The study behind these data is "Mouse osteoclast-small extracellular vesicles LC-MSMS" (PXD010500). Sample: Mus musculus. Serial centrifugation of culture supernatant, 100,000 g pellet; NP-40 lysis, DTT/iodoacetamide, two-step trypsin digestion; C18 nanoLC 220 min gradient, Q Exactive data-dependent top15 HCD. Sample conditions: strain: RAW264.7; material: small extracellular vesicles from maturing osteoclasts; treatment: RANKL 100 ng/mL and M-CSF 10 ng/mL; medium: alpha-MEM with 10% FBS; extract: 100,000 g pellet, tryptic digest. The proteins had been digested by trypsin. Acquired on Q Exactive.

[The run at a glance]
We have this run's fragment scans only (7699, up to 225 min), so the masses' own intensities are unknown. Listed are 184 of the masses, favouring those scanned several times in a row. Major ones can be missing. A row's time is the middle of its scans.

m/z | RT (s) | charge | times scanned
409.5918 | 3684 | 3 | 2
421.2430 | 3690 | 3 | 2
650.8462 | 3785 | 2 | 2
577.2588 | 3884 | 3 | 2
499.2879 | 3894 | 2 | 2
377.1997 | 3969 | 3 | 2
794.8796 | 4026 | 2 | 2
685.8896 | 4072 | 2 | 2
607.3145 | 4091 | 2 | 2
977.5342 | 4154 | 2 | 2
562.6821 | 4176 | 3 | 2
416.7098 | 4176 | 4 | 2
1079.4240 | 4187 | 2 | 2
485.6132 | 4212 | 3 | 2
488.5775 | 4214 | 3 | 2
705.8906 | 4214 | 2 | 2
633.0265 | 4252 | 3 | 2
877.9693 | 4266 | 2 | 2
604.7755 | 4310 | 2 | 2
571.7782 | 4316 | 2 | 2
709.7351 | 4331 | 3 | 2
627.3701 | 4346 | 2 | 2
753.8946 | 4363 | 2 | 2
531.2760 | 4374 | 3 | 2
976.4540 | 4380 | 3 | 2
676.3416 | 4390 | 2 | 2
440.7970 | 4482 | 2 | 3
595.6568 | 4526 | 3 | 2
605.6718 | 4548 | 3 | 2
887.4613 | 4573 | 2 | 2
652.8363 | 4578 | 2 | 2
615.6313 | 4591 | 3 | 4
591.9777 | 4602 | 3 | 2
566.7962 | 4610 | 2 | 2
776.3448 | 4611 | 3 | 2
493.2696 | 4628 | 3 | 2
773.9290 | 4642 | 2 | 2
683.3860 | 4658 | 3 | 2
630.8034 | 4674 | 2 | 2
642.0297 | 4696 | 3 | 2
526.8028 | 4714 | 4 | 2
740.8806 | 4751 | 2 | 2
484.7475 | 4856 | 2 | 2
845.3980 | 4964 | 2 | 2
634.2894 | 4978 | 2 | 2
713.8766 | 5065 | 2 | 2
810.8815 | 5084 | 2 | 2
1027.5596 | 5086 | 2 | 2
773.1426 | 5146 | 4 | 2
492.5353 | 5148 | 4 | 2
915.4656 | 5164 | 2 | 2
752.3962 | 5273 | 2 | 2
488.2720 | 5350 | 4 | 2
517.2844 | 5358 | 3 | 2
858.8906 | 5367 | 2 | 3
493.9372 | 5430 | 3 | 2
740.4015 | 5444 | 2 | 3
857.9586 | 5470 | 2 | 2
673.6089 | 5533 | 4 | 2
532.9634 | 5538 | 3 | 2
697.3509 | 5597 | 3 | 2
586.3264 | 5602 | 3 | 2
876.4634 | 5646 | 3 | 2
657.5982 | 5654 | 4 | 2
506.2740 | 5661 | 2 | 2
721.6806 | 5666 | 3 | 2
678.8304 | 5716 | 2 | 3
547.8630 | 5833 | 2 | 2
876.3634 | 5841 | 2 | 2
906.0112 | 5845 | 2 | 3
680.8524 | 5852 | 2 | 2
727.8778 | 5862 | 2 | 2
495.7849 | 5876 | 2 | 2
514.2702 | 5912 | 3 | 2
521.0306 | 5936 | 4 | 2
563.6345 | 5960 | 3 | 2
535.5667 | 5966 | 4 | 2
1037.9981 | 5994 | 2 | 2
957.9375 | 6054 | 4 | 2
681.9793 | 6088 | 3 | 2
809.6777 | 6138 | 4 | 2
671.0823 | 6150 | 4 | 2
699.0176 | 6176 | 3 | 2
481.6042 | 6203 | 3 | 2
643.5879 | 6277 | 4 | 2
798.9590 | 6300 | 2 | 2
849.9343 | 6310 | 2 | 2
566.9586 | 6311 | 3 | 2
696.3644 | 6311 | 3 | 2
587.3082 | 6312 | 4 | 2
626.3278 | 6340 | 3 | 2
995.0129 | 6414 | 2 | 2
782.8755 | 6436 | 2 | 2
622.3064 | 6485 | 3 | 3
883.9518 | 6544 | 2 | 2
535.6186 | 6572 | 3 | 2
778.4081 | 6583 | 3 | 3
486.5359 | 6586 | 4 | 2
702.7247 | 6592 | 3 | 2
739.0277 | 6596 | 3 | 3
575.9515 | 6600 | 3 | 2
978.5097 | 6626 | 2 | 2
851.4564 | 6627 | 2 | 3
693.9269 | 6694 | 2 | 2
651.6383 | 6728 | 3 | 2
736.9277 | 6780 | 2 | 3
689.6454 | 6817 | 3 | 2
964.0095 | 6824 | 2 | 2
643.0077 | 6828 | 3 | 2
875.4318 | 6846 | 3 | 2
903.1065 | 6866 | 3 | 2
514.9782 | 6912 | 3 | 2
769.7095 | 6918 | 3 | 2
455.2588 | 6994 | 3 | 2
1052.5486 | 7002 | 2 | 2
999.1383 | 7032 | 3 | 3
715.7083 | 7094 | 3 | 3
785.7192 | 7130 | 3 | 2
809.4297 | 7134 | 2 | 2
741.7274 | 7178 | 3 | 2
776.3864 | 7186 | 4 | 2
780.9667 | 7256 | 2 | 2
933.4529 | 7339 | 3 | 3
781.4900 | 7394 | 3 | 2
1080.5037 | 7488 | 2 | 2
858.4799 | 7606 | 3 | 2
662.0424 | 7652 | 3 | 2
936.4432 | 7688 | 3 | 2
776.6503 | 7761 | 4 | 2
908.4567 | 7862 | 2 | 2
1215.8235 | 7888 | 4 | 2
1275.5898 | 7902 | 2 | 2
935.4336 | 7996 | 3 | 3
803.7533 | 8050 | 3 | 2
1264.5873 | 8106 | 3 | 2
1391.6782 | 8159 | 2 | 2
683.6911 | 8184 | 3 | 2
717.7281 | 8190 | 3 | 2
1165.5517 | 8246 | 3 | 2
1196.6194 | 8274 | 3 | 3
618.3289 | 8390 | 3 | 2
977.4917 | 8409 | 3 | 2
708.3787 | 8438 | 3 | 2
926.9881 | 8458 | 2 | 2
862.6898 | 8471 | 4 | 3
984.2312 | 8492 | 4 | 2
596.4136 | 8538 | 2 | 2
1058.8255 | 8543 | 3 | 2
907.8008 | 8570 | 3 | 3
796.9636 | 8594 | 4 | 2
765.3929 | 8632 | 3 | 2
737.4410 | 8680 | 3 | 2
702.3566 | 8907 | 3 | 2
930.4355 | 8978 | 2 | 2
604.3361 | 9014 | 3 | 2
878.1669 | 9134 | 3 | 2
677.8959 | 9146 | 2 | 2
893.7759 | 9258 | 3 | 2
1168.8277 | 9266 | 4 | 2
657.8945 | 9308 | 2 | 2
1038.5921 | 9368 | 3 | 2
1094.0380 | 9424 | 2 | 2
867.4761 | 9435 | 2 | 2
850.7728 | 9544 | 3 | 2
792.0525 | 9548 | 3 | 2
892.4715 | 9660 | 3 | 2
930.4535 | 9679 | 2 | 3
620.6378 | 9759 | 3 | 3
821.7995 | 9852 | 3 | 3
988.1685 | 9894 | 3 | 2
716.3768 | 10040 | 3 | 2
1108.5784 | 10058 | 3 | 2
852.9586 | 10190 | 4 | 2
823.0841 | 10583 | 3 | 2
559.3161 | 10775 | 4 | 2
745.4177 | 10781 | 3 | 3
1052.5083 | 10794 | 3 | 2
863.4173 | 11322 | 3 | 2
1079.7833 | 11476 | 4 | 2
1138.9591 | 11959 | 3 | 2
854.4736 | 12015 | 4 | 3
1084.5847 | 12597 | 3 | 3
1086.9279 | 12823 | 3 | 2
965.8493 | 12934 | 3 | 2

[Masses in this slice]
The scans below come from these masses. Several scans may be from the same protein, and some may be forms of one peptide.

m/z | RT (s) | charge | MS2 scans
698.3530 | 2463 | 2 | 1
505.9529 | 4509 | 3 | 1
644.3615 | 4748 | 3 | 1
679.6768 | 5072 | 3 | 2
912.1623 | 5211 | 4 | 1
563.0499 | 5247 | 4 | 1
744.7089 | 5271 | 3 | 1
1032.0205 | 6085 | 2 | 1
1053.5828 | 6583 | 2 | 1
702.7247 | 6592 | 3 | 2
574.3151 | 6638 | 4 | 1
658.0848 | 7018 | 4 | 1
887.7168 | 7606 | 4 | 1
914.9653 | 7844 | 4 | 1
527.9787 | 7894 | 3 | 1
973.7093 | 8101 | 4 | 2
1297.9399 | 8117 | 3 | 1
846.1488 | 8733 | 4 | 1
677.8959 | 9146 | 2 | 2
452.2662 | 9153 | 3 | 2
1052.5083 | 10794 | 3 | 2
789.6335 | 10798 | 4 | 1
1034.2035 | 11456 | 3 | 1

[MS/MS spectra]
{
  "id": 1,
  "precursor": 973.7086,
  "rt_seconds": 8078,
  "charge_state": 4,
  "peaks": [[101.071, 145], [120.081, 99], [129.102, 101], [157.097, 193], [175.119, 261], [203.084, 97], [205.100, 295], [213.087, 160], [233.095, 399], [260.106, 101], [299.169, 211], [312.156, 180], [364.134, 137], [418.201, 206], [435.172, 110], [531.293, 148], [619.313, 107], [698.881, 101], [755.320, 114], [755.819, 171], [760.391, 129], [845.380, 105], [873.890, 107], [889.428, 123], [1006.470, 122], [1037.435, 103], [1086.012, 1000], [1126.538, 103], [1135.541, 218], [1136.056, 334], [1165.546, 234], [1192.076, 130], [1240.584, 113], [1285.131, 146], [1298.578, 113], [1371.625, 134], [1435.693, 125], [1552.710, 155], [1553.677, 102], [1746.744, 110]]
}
Peaks accounted for: 1086.01 is y19++; 233.10 is b2; 205.10 is a2; 175.12 is y1; 1165.55 is y10; 1135.54 is y20++; 299.17 is internal NAL; 418.20 is y4; 312.16 is internal VPD; 213.09 is internal PD; 1552.71 is y13; 531.29 is y5; 101.07 is immonium Q; 364.13 is b3; 1192.08 is y21++; 760.39 is y7; 889.43 is y8; 435.17 is b4; 873.89 is y15++; 619.31 is internal PDVLGH; 845.38 is y14++; 1126.54 is y20-H2O++; 1037.44 is b10; 120.08 is immonium F; 203.08 is internal MA
Assignment: TMMAC(+57.02)GGSIQTSVNALVPDVLGHC(+57.02)QVFEETQIGGER
Assignment confidence: 0.90

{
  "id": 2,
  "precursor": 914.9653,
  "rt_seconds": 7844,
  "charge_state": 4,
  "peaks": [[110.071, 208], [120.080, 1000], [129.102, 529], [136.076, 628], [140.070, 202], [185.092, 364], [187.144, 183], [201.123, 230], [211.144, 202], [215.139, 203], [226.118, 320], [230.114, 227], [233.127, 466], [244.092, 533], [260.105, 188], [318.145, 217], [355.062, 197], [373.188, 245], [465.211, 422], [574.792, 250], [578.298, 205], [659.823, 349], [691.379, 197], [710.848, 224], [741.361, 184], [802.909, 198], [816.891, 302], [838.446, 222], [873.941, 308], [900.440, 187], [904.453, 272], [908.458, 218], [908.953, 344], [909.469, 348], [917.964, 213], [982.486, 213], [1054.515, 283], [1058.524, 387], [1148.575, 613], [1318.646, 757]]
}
Peaks accounted for: 120.08 is immonium F; 1318.65 is y11; 136.08 is immonium Y; 129.10 is y1-H2O; 465.21 is y4; 1058.52 is y9; 659.82 is y11++; 908.95 is b17-NH3++; 816.89 is b15-NH3++; 1054.52 is b20-NH3++; 201.12 is internal IS; 230.11 is b2; 838.45 is y7; 908.46 is b17-H2O++; 318.15 is internal PYG; 982.49 is b18-NH3++; 110.07 is immonium H; 578.30 is y5; 215.14 is internal LT; 211.14 is internal PL; 691.38 is y6; 741.36 is internal PYGYFL; 187.14 is internal LT-CO
Assignment: QTPLTC(+57.02)SGHTRPVVDLAFSGITPYGYFLISAC(+57.02)K
Assignment confidence: 0.60

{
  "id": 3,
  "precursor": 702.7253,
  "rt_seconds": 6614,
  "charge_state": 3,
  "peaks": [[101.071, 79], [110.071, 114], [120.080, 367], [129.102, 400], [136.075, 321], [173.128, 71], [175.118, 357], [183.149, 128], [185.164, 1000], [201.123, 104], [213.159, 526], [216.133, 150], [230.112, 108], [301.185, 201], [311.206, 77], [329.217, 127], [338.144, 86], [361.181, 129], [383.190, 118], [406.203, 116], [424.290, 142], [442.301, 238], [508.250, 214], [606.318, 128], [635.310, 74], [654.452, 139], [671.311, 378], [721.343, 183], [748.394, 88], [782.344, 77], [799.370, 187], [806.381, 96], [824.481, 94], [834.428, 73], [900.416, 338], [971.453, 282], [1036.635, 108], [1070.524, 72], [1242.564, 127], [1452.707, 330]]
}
Peaks accounted for: 185.16 is a2; 213.16 is b2; 671.31 is y5; 120.08 is immonium F; 175.12 is y1; 900.42 is y7; 1452.71 is y13; 136.08 is immonium Y; 971.45 is y8; 442.30 is internal ILSK; 508.25 is y4; 799.37 is y6; 216.13 is internal SK; 654.45 is b6; 361.18 is y3; 329.22 is internal LSK; 1242.56 is y11; 383.19 is internal PIGD; 1036.64 is b10; 230.11 is internal TQ; 201.12 is internal LS; 101.07 is immonium Q; 311.21 is internal LSK-H2O; 782.34 is y6-NH3; 1070.52 is y9; 173.13 is internal LS-CO
Assignment: VILSKLPIGDVATQYFADR
Assignment confidence: 0.99

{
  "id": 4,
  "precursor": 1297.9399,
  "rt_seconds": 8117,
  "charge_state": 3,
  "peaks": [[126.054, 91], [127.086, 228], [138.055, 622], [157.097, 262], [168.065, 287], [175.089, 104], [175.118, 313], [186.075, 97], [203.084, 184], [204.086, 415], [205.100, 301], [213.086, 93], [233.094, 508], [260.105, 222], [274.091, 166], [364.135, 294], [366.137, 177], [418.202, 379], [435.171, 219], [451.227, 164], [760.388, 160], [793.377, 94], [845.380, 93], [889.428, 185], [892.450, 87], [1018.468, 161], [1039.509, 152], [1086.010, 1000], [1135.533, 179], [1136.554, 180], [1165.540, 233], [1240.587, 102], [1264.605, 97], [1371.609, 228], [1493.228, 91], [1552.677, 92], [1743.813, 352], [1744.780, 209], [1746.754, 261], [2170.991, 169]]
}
Same neutral mass as scan 1, at another charge. The peaks in common include that scan's y4, y7, y8, y10, y13, y14++, y19++ and y20++.
Peaks accounted for: 1086.01 is y19++; 233.09 is b2; 418.20 is y4; 175.12 is y1; 205.10 is a2; 364.14 is b3; 1746.75 is y15; 1165.54 is y10; 435.17 is b4; 889.43 is y8; 203.08 is internal MA; 1135.53 is y20++; 2170.99 is y19; 1018.47 is y9; 760.39 is y7; 175.09 is internal MA-CO; 1264.61 is y11; 845.38 is y14++; 213.09 is internal PD; 1552.68 is y13
Assignment: TMMAC(+57.02)GGSIQTSVNALVPDVLGHC(+57.02)QVFEETQIGGER
Assignment confidence: 0.90

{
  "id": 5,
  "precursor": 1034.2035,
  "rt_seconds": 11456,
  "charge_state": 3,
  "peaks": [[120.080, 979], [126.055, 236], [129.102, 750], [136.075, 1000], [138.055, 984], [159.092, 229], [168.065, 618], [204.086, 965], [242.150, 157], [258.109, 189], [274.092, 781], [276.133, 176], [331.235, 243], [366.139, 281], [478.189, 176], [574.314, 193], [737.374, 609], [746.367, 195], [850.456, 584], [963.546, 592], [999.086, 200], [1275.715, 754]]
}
Peaks accounted for: 136.08 is immonium Y; 120.08 is immonium F; 1275.72 is y12; 129.10 is y1-H2O; 737.37 is y6; 963.55 is y8; 850.46 is y7; 331.24 is y3; 574.31 is y5; 478.19 is internal YNEA; 276.13 is internal FQ; 242.15 is internal LGA
Assignment: NKDQEVNFQEYVAFLGALALIYNEALK
Assignment confidence: 0.60

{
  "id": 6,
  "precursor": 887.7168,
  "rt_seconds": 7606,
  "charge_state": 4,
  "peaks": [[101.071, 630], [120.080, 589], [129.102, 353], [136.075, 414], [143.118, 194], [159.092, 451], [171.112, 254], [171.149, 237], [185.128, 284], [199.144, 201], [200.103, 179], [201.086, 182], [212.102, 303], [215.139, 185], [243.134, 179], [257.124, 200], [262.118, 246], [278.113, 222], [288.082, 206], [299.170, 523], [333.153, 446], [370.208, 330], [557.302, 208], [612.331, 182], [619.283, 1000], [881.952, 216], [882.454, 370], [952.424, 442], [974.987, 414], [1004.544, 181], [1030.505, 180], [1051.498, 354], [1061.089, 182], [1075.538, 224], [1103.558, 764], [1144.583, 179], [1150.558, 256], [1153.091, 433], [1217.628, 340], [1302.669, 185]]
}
Peaks accounted for: 619.28 is y6; 1103.56 is y21++; 101.07 is immonium Q; 299.17 is b3; 159.09 is immonium W; 1153.09 is y22++; 136.08 is immonium Y; 974.99 is y18++; 882.45 is y17++ iso1; 129.10 is y1-H2O; 370.21 is b4; 185.13 is internal AL; 171.11 is b2; 278.11 is internal GYG; 881.95 is y17++; 257.12 is internal GQA; 143.12 is a2; 215.14 is internal LE-CO; 612.33 is b6; 243.13 is internal LE; 1144.58 is y22-NH3++; 200.10 is internal QA
Assignment: LGQALELGYGLQVGTVWINAHGLRDPAVPTGGC(+57.02)K
Assignment confidence: 0.90

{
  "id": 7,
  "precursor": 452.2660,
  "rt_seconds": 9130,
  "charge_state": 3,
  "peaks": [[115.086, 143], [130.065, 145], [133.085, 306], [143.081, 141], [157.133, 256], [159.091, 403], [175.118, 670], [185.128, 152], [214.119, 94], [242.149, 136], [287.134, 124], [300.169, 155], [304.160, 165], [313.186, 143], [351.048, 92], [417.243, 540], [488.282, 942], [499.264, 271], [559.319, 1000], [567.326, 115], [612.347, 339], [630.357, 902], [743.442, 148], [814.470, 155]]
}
Peaks accounted for: 559.32 is y5; 488.28 is y4; 630.36 is y6; 175.12 is y1; 417.24 is y3; 159.09 is immonium W; 612.35 is b6; 157.13 is internal AL-CO; 304.16 is y2; 814.47 is y8; 300.17 is internal LW; 185.13 is internal AL; 743.44 is y7; 115.09 is internal AA-CO; 143.08 is internal AA; 242.15 is b3; 287.13 is y2-NH3; 214.12 is internal AAA
Assignment: AGLLWALAAALER
Assignment confidence: 0.99

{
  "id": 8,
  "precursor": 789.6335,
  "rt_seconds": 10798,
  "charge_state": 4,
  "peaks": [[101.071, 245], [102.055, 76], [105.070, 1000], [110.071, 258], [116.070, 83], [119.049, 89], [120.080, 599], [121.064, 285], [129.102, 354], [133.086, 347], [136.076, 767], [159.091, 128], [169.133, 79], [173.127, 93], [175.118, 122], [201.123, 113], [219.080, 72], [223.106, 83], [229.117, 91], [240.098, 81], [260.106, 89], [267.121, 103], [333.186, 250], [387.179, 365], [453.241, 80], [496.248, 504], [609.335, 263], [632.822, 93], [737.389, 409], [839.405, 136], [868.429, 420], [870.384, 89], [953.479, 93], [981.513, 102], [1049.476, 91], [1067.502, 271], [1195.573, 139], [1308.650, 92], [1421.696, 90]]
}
Peaks accounted for: 136.08 is immonium Y; 120.08 is immonium F; 496.25 is y4; 868.43 is y7; 737.39 is y6; 1067.50 is b9; 609.34 is y5; 333.19 is y3; 101.07 is immonium Q; 1195.57 is b10; 839.41 is b7; 175.12 is y1; 201.12 is internal DL-CO; 981.51 is y8; 1308.65 is b11; 229.12 is internal DL; 260.11 is internal MQ; 102.06 is immonium E; 219.08 is internal MS
Assignment: FTYRGVDLDQLLDMSYEQLMQLYSAR
Assignment confidence: 0.90

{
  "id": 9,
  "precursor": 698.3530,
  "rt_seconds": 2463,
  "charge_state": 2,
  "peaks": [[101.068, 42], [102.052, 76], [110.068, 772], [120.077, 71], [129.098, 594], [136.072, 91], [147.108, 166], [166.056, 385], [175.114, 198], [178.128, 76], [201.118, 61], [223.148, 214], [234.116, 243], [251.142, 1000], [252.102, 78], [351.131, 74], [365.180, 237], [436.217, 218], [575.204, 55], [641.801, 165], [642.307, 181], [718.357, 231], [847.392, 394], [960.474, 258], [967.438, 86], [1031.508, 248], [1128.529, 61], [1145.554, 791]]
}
Peaks accounted for: 847.39 is b7; 960.47 is b8; 1031.51 is b9; 365.18 is y3; 718.36 is b6; 436.22 is y4
Assignment: M(+15.99)KELEAELAM(+15.99)AK
Assignment confidence: 0.85

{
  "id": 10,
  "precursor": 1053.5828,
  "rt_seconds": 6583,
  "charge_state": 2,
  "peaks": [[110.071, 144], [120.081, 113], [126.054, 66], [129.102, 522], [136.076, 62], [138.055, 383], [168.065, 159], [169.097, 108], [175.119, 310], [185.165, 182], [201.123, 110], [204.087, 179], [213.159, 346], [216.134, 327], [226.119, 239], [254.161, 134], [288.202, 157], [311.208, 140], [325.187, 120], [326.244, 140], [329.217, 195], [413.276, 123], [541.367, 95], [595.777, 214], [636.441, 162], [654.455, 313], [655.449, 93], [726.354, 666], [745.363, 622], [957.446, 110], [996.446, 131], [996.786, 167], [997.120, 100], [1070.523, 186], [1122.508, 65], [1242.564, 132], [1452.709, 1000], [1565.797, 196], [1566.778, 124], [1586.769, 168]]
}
Same neutral mass as scan 3, in a different charge state. The peaks in common include that scan's b2, b6, y1, y9, y11 and y13.
Peaks accounted for: 1452.71 is y13; 213.16 is b2; 654.46 is b6; 175.12 is y1; 1565.80 is y14; 329.22 is internal LSK; 1070.52 is y9; 185.17 is a2; 636.44 is b6-H2O; 311.21 is internal LSK-H2O; 326.24 is b3; 1242.56 is y11; 413.28 is b4; 120.08 is immonium F; 541.37 is b5; 136.08 is immonium Y
Assignment: VILSKLPIGDVATQYFADR
Assignment confidence: 0.90

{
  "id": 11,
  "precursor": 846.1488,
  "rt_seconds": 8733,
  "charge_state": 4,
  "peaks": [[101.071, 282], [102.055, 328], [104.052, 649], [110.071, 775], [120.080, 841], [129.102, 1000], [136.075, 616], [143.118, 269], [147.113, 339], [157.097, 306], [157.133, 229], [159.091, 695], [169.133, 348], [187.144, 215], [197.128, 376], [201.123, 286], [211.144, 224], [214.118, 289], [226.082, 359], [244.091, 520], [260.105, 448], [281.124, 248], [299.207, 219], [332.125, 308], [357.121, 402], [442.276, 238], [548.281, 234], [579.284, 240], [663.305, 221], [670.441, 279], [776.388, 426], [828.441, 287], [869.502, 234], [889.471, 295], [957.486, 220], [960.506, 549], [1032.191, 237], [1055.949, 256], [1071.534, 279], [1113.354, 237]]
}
Peaks accounted for: 129.10 is y1-H2O; 120.08 is immonium F; 110.07 is immonium H; 159.09 is immonium W; 104.05 is immonium M; 136.08 is immonium Y; 960.51 is y8; 244.09 is b2; 776.39 is y6; 357.12 is b3-H2O; 226.08 is b2-H2O; 147.11 is y1; 102.06 is a1; 332.13 is internal MEA; 889.47 is y7; 201.12 is internal IS; 101.07 is immonium Q; 1071.53 is y9-NH3; 548.28 is y4; 211.14 is internal PL; 663.31 is y5
Assignment: ENMEAISPLKNGMVEDWDSFQAILDHTYK
Assignment confidence: 0.90

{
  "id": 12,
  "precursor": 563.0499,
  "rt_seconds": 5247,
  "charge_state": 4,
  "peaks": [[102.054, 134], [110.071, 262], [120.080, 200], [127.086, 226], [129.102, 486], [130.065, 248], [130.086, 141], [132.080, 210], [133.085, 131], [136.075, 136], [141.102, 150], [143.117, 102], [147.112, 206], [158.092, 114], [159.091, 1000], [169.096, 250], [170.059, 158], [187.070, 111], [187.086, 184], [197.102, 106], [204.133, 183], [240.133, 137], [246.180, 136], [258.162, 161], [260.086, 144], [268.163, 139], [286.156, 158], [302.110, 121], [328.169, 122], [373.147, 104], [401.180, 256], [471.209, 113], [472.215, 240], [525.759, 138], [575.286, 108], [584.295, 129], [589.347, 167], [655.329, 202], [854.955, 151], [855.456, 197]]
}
Peaks accounted for: 159.09 is immonium W; 129.10 is y1-H2O; 110.07 is immonium H; 401.18 is b3; 472.22 is b4; 147.11 is y1; 589.35 is y10++; 258.16 is a2; 286.16 is b2; 260.09 is internal SGD; 130.09 is y1-NH3; 246.18 is y2; 102.05 is immonium E; 373.15 is internal WDA
Assignment: VWDAVSGDELMTLAHKHIVK
Assignment confidence: 0.90

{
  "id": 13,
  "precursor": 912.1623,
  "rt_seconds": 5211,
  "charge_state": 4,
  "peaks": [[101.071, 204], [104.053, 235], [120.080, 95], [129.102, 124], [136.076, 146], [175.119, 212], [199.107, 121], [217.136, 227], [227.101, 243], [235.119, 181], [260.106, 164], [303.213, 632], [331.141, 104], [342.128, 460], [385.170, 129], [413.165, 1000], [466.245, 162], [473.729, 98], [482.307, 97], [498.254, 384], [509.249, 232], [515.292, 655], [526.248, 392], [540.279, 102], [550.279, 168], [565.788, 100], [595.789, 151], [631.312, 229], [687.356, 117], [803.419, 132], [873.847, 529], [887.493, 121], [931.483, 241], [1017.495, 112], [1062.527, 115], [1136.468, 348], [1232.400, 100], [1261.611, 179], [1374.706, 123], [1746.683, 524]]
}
Peaks accounted for: 413.17 is internal PEDA; 515.29 is y4; 303.21 is y2; 873.85 is y15++; 1746.68 is y15; 342.13 is internal PED; 526.25 is internal PEDAI; 1136.47 is y20++; 227.10 is internal PE; 931.48 is b9; 104.05 is immonium M; 631.31 is b12++; 217.14 is a2; 175.12 is y1; 101.07 is immonium Q; 235.12 is internal PH; 1261.61 is b12; 550.28 is b5; 260.11 is internal QM; 466.25 is b9++; 595.79 is b11++; 803.42 is b8; 1374.71 is b13; 199.11 is internal PE-CO; 1062.53 is b10; 331.14 is internal MQA
Assignment: MLPHAPGVQMQAIPEDAIPEESGDEDEEDPDKR
Assignment confidence: 0.90

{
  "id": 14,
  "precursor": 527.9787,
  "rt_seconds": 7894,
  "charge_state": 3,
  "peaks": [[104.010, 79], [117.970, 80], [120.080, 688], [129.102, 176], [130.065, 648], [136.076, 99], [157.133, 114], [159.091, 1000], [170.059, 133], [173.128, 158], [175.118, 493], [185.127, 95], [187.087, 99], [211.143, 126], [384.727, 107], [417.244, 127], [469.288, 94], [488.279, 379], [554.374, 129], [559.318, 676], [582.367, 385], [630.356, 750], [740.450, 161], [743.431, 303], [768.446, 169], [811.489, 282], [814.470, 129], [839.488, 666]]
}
Against scan 7, the neutral mass is about 227.14 Da heavier. Recurring here: that scan's y1, y3, y4, y5, y6, y7 and y8. Moved by the same mass: scan 7's b3 to 469.29 (b5 here), b6 to 839.49 (b8 here).
Peaks accounted for: 159.09 is immonium W; 630.36 is y6; 559.32 is y5; 839.49 is b8; 175.12 is y1; 582.37 is b6; 488.28 is y4; 743.43 is y7; 811.49 is a8; 768.45 is b7; 740.45 is a7; 554.37 is a6; 814.47 is y8; 417.24 is y3; 157.13 is internal AL-CO; 384.73 is b7++; 185.13 is internal AL; 469.29 is b5
Assignment: ARAGLLWALAAALER
Assignment confidence: 0.99

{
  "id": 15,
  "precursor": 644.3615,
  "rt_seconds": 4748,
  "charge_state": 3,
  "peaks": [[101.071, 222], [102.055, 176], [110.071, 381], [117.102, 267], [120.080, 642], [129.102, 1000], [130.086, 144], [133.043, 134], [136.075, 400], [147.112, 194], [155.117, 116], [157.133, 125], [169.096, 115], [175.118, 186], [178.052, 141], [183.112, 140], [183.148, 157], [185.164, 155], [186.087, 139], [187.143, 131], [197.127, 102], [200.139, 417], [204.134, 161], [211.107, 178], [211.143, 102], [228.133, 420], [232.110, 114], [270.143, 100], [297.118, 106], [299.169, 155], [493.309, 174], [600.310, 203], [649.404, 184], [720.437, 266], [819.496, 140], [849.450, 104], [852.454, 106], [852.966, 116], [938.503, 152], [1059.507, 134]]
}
Peaks accounted for: 129.10 is y1-H2O; 120.08 is immonium F; 228.13 is b2; 200.14 is a2; 720.44 is y7; 101.07 is immonium Q; 147.11 is y1; 649.40 is y6; 211.11 is b2-NH3; 102.06 is immonium E; 493.31 is y4; 299.17 is internal GGAL; 130.09 is y1-NH3; 819.50 is y8; 186.09 is internal GGA; 852.45 is y17++
Assignment: VQGGALEESQLVAGVAFKK
Assignment confidence: 0.90

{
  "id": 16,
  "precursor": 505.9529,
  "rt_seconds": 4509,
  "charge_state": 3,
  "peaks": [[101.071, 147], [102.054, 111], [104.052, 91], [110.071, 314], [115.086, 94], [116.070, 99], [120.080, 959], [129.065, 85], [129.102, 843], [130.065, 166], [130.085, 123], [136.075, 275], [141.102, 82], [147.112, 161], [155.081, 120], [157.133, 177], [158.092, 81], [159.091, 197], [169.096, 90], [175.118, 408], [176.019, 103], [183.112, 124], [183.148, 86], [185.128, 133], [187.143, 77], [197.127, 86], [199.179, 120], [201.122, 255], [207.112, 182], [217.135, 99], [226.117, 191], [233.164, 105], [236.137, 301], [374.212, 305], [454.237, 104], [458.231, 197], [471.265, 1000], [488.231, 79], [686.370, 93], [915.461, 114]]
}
Peaks accounted for: 471.27 is y5; 120.08 is immonium F; 175.12 is y1; 374.21 is y4; 236.14 is y5++; 159.09 is immonium W; 226.12 is internal PGA; 157.13 is a2; 101.07 is immonium Q; 185.13 is b2; 155.08 is internal PG; 915.46 is b8-NH3; 454.24 is y5-NH3; 129.07 is internal GA; 158.09 is y1-NH3
Assignment: IAFKAWSQLPGAAR
Assignment confidence: 0.90

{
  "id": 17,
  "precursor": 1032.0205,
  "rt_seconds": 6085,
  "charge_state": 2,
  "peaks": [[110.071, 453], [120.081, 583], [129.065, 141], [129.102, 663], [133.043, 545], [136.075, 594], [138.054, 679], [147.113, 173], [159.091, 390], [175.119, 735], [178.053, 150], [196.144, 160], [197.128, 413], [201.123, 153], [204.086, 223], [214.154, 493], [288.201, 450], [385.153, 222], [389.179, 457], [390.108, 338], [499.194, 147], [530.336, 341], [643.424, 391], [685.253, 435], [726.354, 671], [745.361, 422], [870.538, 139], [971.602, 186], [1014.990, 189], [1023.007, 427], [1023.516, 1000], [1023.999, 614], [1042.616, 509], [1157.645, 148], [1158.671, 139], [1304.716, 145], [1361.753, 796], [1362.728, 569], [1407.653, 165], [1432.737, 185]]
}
Peaks accounted for: 1023.52 is precursor-NH3++; 1361.75 is y12; 175.12 is y1; 120.08 is immonium F; 133.04 is immonium C(cam); 1042.62 is y9; 214.15 is a2; 288.20 is y2; 685.25 is b6-NH3; 1023.01 is precursor-H2O++; 643.42 is y5; 530.34 is y4; 390.11 is internal C(+57.02)DN; 385.15 is b3-NH3; 971.60 is y8; 1157.65 is y10; 499.19 is b4-H2O; 1304.72 is y11; 129.07 is internal AG; 870.54 is y7
Assignment: QLC(+57.02)DNAGFDATNILNKLR
Assignment confidence: 0.99

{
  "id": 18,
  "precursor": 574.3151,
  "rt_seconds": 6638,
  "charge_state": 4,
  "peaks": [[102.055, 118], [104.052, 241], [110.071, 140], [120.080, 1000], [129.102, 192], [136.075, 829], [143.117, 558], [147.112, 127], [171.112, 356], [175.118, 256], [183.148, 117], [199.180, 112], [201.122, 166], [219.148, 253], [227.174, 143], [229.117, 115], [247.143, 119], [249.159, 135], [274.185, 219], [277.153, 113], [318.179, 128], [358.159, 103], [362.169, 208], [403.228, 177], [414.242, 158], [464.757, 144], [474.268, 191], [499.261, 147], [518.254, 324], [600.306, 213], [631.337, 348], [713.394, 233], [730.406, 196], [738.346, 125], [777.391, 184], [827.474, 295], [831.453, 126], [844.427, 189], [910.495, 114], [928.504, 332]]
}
Peaks accounted for: 136.08 is immonium Y; 827.47 is y7; 104.05 is immonium M; 713.39 is b6; 600.31 is b5; 129.10 is y1-H2O; 474.27 is y4; 844.43 is b7; 414.24 is y7++; 499.26 is b4; 147.11 is y1
Assignment: NRIDTLMYLLAYPQKPMVK
Assignment confidence: 0.90

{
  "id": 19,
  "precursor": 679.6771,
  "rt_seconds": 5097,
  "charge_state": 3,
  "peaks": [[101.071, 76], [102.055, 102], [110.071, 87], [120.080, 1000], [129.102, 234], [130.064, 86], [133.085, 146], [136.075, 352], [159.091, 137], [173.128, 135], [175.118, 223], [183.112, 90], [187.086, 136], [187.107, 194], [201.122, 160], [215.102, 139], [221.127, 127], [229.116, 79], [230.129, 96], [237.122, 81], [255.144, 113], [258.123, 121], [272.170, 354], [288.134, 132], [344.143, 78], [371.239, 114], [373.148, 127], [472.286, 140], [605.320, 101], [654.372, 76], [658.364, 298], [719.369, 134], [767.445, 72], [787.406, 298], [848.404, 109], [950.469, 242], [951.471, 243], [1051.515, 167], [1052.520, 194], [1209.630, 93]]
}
Peaks accounted for: 175.12 is y1; 159.09 is immonium W; 373.15 is b3; 258.12 is b2; 102.06 is immonium E; 605.32 is y12++; 230.13 is a2; 1209.63 is y12; 110.07 is immonium H; 101.07 is immonium Q; 654.37 is y6; 767.45 is y7
Assignment: AWDVEVQGAGQELSLHAAR
Assignment confidence: 0.90

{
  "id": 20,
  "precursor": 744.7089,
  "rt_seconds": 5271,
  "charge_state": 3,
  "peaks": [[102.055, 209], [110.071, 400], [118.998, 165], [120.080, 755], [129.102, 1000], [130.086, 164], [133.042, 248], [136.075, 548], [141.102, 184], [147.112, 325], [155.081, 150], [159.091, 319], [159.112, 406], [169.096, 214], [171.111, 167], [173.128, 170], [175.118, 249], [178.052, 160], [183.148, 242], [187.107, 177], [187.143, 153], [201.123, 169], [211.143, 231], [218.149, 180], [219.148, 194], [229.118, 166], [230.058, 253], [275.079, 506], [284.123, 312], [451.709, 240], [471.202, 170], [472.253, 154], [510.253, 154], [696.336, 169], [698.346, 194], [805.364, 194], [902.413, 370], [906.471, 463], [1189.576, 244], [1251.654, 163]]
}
Peaks accounted for: 129.10 is y1-H2O; 136.08 is immonium Y; 275.08 is b2; 906.47 is y7; 147.11 is y1; 159.09 is immonium W; 284.12 is internal PAD; 133.04 is a1; 1189.58 is y10; 102.06 is immonium E; 218.15 is y2; 471.20 is b4-H2O; 201.12 is y2-NH3; 696.34 is y5; 130.09 is y1-NH3; 510.25 is y4
Assignment: C(+57.02)NLTIKDPTPADPLWYEAK
Assignment confidence: 0.90

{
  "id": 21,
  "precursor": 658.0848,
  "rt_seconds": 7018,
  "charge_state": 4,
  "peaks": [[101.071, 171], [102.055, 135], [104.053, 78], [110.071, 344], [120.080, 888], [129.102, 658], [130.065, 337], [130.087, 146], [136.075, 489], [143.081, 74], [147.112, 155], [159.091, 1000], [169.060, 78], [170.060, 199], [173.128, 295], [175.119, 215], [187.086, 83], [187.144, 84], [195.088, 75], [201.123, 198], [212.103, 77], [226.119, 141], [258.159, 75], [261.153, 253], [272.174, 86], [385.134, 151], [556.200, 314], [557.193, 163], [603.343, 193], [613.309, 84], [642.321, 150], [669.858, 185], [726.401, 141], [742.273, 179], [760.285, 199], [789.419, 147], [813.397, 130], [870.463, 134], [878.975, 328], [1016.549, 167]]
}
Peaks accounted for: 159.09 is immonium W; 120.08 is immonium F; 129.10 is y1-H2O; 110.07 is immonium H; 878.98 is y17++; 556.20 is b6-H2O; 261.15 is y2; 760.29 is b7; 603.34 is y6; 669.86 is y13++; 742.27 is b7-H2O; 101.07 is a1; 1016.55 is y10; 147.11 is y1; 385.13 is b4-NH3; 789.42 is y7; 130.09 is y1-NH3; 726.40 is y14++; 870.46 is y17-NH3++; 169.06 is b2-NH3; 195.09 is internal GH
Assignment: QGDTGDWIGTFLGHKGAVWGATLNK
Assignment confidence: 0.90

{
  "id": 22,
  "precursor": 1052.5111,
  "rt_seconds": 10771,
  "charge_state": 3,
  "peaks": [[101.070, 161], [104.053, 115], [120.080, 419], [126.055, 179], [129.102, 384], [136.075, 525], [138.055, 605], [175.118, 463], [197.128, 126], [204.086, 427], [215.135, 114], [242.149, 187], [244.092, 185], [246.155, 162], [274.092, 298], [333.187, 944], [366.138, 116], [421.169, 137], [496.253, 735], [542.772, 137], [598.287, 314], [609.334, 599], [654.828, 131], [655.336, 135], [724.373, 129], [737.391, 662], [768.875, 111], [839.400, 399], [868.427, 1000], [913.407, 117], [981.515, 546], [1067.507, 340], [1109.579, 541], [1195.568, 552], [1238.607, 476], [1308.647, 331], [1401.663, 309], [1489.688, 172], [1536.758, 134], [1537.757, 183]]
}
The same neutral mass as scan 8, at another charge and at about the same time. Shared peaks include that scan's b11, y1, y3, y4, y5, y6, y7 and y8.
Peaks accounted for: 868.43 is y7; 333.19 is y3; 496.25 is y4; 737.39 is y6; 609.33 is y5; 1195.57 is b10; 981.52 is y8; 1109.58 is y9; 136.08 is immonium Y; 1238.61 is y10; 175.12 is y1; 120.08 is immonium F; 839.40 is b7; 1067.51 is b9; 1308.65 is b11; 598.29 is b10++; 1401.66 is y11; 242.15 is internal QL; 244.09 is internal DQ; 1537.76 is b13 iso1; 246.16 is y2; 101.07 is immonium Q; 421.17 is internal YEQ; 1536.76 is b13; 654.83 is b11++; 724.37 is b6; 104.05 is immonium M; 768.88 is b13++
Assignment: FTYRGVDLDQLLDMSYEQLMQLYSAR
Assignment confidence: 0.99

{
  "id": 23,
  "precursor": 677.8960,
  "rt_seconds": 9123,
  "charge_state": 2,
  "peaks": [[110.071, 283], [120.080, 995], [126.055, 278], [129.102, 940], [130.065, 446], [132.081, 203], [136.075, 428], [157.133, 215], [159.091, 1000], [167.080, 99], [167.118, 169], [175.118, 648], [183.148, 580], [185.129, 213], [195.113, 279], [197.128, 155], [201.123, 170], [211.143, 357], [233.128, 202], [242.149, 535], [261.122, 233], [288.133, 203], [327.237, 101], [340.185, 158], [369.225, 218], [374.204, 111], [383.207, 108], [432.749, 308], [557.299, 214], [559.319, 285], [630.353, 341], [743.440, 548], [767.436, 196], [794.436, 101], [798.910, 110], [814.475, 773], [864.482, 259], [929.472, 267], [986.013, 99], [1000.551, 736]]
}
The same neutral mass as scan 7, at another charge and at about the same time. The peaks in common include that scan's b3, y1, y5, y6, y7 and y8.
Peaks accounted for: 159.09 is immonium W; 814.48 is y8; 1000.55 is y9; 175.12 is y1; 743.44 is y7; 242.15 is b3; 630.35 is y6; 559.32 is y5
Assignment: AGLLWALAAALER
Assignment confidence: 0.99

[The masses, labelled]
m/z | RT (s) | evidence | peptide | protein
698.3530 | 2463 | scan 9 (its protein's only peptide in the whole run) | M(+15.99)KELEAELAM(+15.99)AK | Kazn (rests on one peptide)
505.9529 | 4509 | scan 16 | IAFKAWSQLPGAAR | Aldh16a1
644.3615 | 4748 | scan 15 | VQGGALEESQLVAGVAFKK | Cct7
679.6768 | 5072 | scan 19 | AWDVEVQGAGQELSLHAAR | Aldh16a1
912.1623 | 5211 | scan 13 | MLPHAPGVQMQAIPEDAIPEESGDEDEEDPDKR | Hdac1
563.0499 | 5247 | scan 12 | VWDAVSGDELMTLAHKHIVK | Strap
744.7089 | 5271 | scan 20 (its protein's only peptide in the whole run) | C(+57.02)NLTIKDPTPADPLWYEAK | Raet1a (or a close relative) (rests on one peptide)
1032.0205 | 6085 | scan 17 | QLC(+57.02)DNAGFDATNILNKLR | Cct7
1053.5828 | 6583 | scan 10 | VILSKLPIGDVATQYFADR | Cct7
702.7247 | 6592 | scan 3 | VILSKLPIGDVATQYFADR | Cct7
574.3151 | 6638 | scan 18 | NRIDTLMYLLAYPQKPMVK | Polr3b
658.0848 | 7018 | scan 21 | QGDTGDWIGTFLGHKGAVWGATLNK | Strap
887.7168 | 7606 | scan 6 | LGQALELGYGLQVGTVWINAHGLRDPAVPTGGC(+57.02)K | Aldh16a1
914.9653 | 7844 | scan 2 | QTPLTC(+57.02)SGHTRPVVDLAFSGITPYGYFLISAC(+57.02)K (uncertain) | Strap, if the peptide is right
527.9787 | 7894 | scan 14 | ARAGLLWALAAALER | Aldh16a1
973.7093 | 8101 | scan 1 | TMMAC(+57.02)GGSIQTSVNALVPDVLGHC(+57.02)QVFEETQIGGER | Cct7
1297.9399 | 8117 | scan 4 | TMMAC(+57.02)GGSIQTSVNALVPDVLGHC(+57.02)QVFEETQIGGER | Cct7
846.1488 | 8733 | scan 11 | ENMEAISPLKNGMVEDWDSFQAILDHTYK | Actl6a
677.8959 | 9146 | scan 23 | AGLLWALAAALER | Aldh16a1
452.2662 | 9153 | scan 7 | AGLLWALAAALER | Aldh16a1
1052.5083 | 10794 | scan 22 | FTYRGVDLDQLLDMSYEQLMQLYSAR | Rps15
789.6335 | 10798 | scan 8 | FTYRGVDLDQLLDMSYEQLMQLYSAR | Rps15
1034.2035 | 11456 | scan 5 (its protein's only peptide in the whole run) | NKDQEVNFQEYVAFLGALALIYNEALK (uncertain) | S100a6, if the peptide is right (rests on one peptide)

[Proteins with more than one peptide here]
- Scans 1, 3, 4, 10, 15 and 17: 4 peptides of T-complex protein 1 subunit eta (Cct7, P80313). These scans cover residues 200-218, 288-306, 322-357 and 448-465 of its 544 residues.
- Scans 6, 7, 14, 16, 19 and 23: 5 peptides of Aldehyde dehydrogenase family 16 member A1 (Aldh16a1, Q571I9). These scans cover residues 88-101, 435-468, 587-601 and 774-792 of its 802 residues.
- Scans 12 and 21: 2 peptides of Serine-threonine kinase receptor-associated protein (Strap, Q9Z1Z2). These scans cover residues 45-69 and 85-104 of its 350 residues. Scan 2 may belong here too.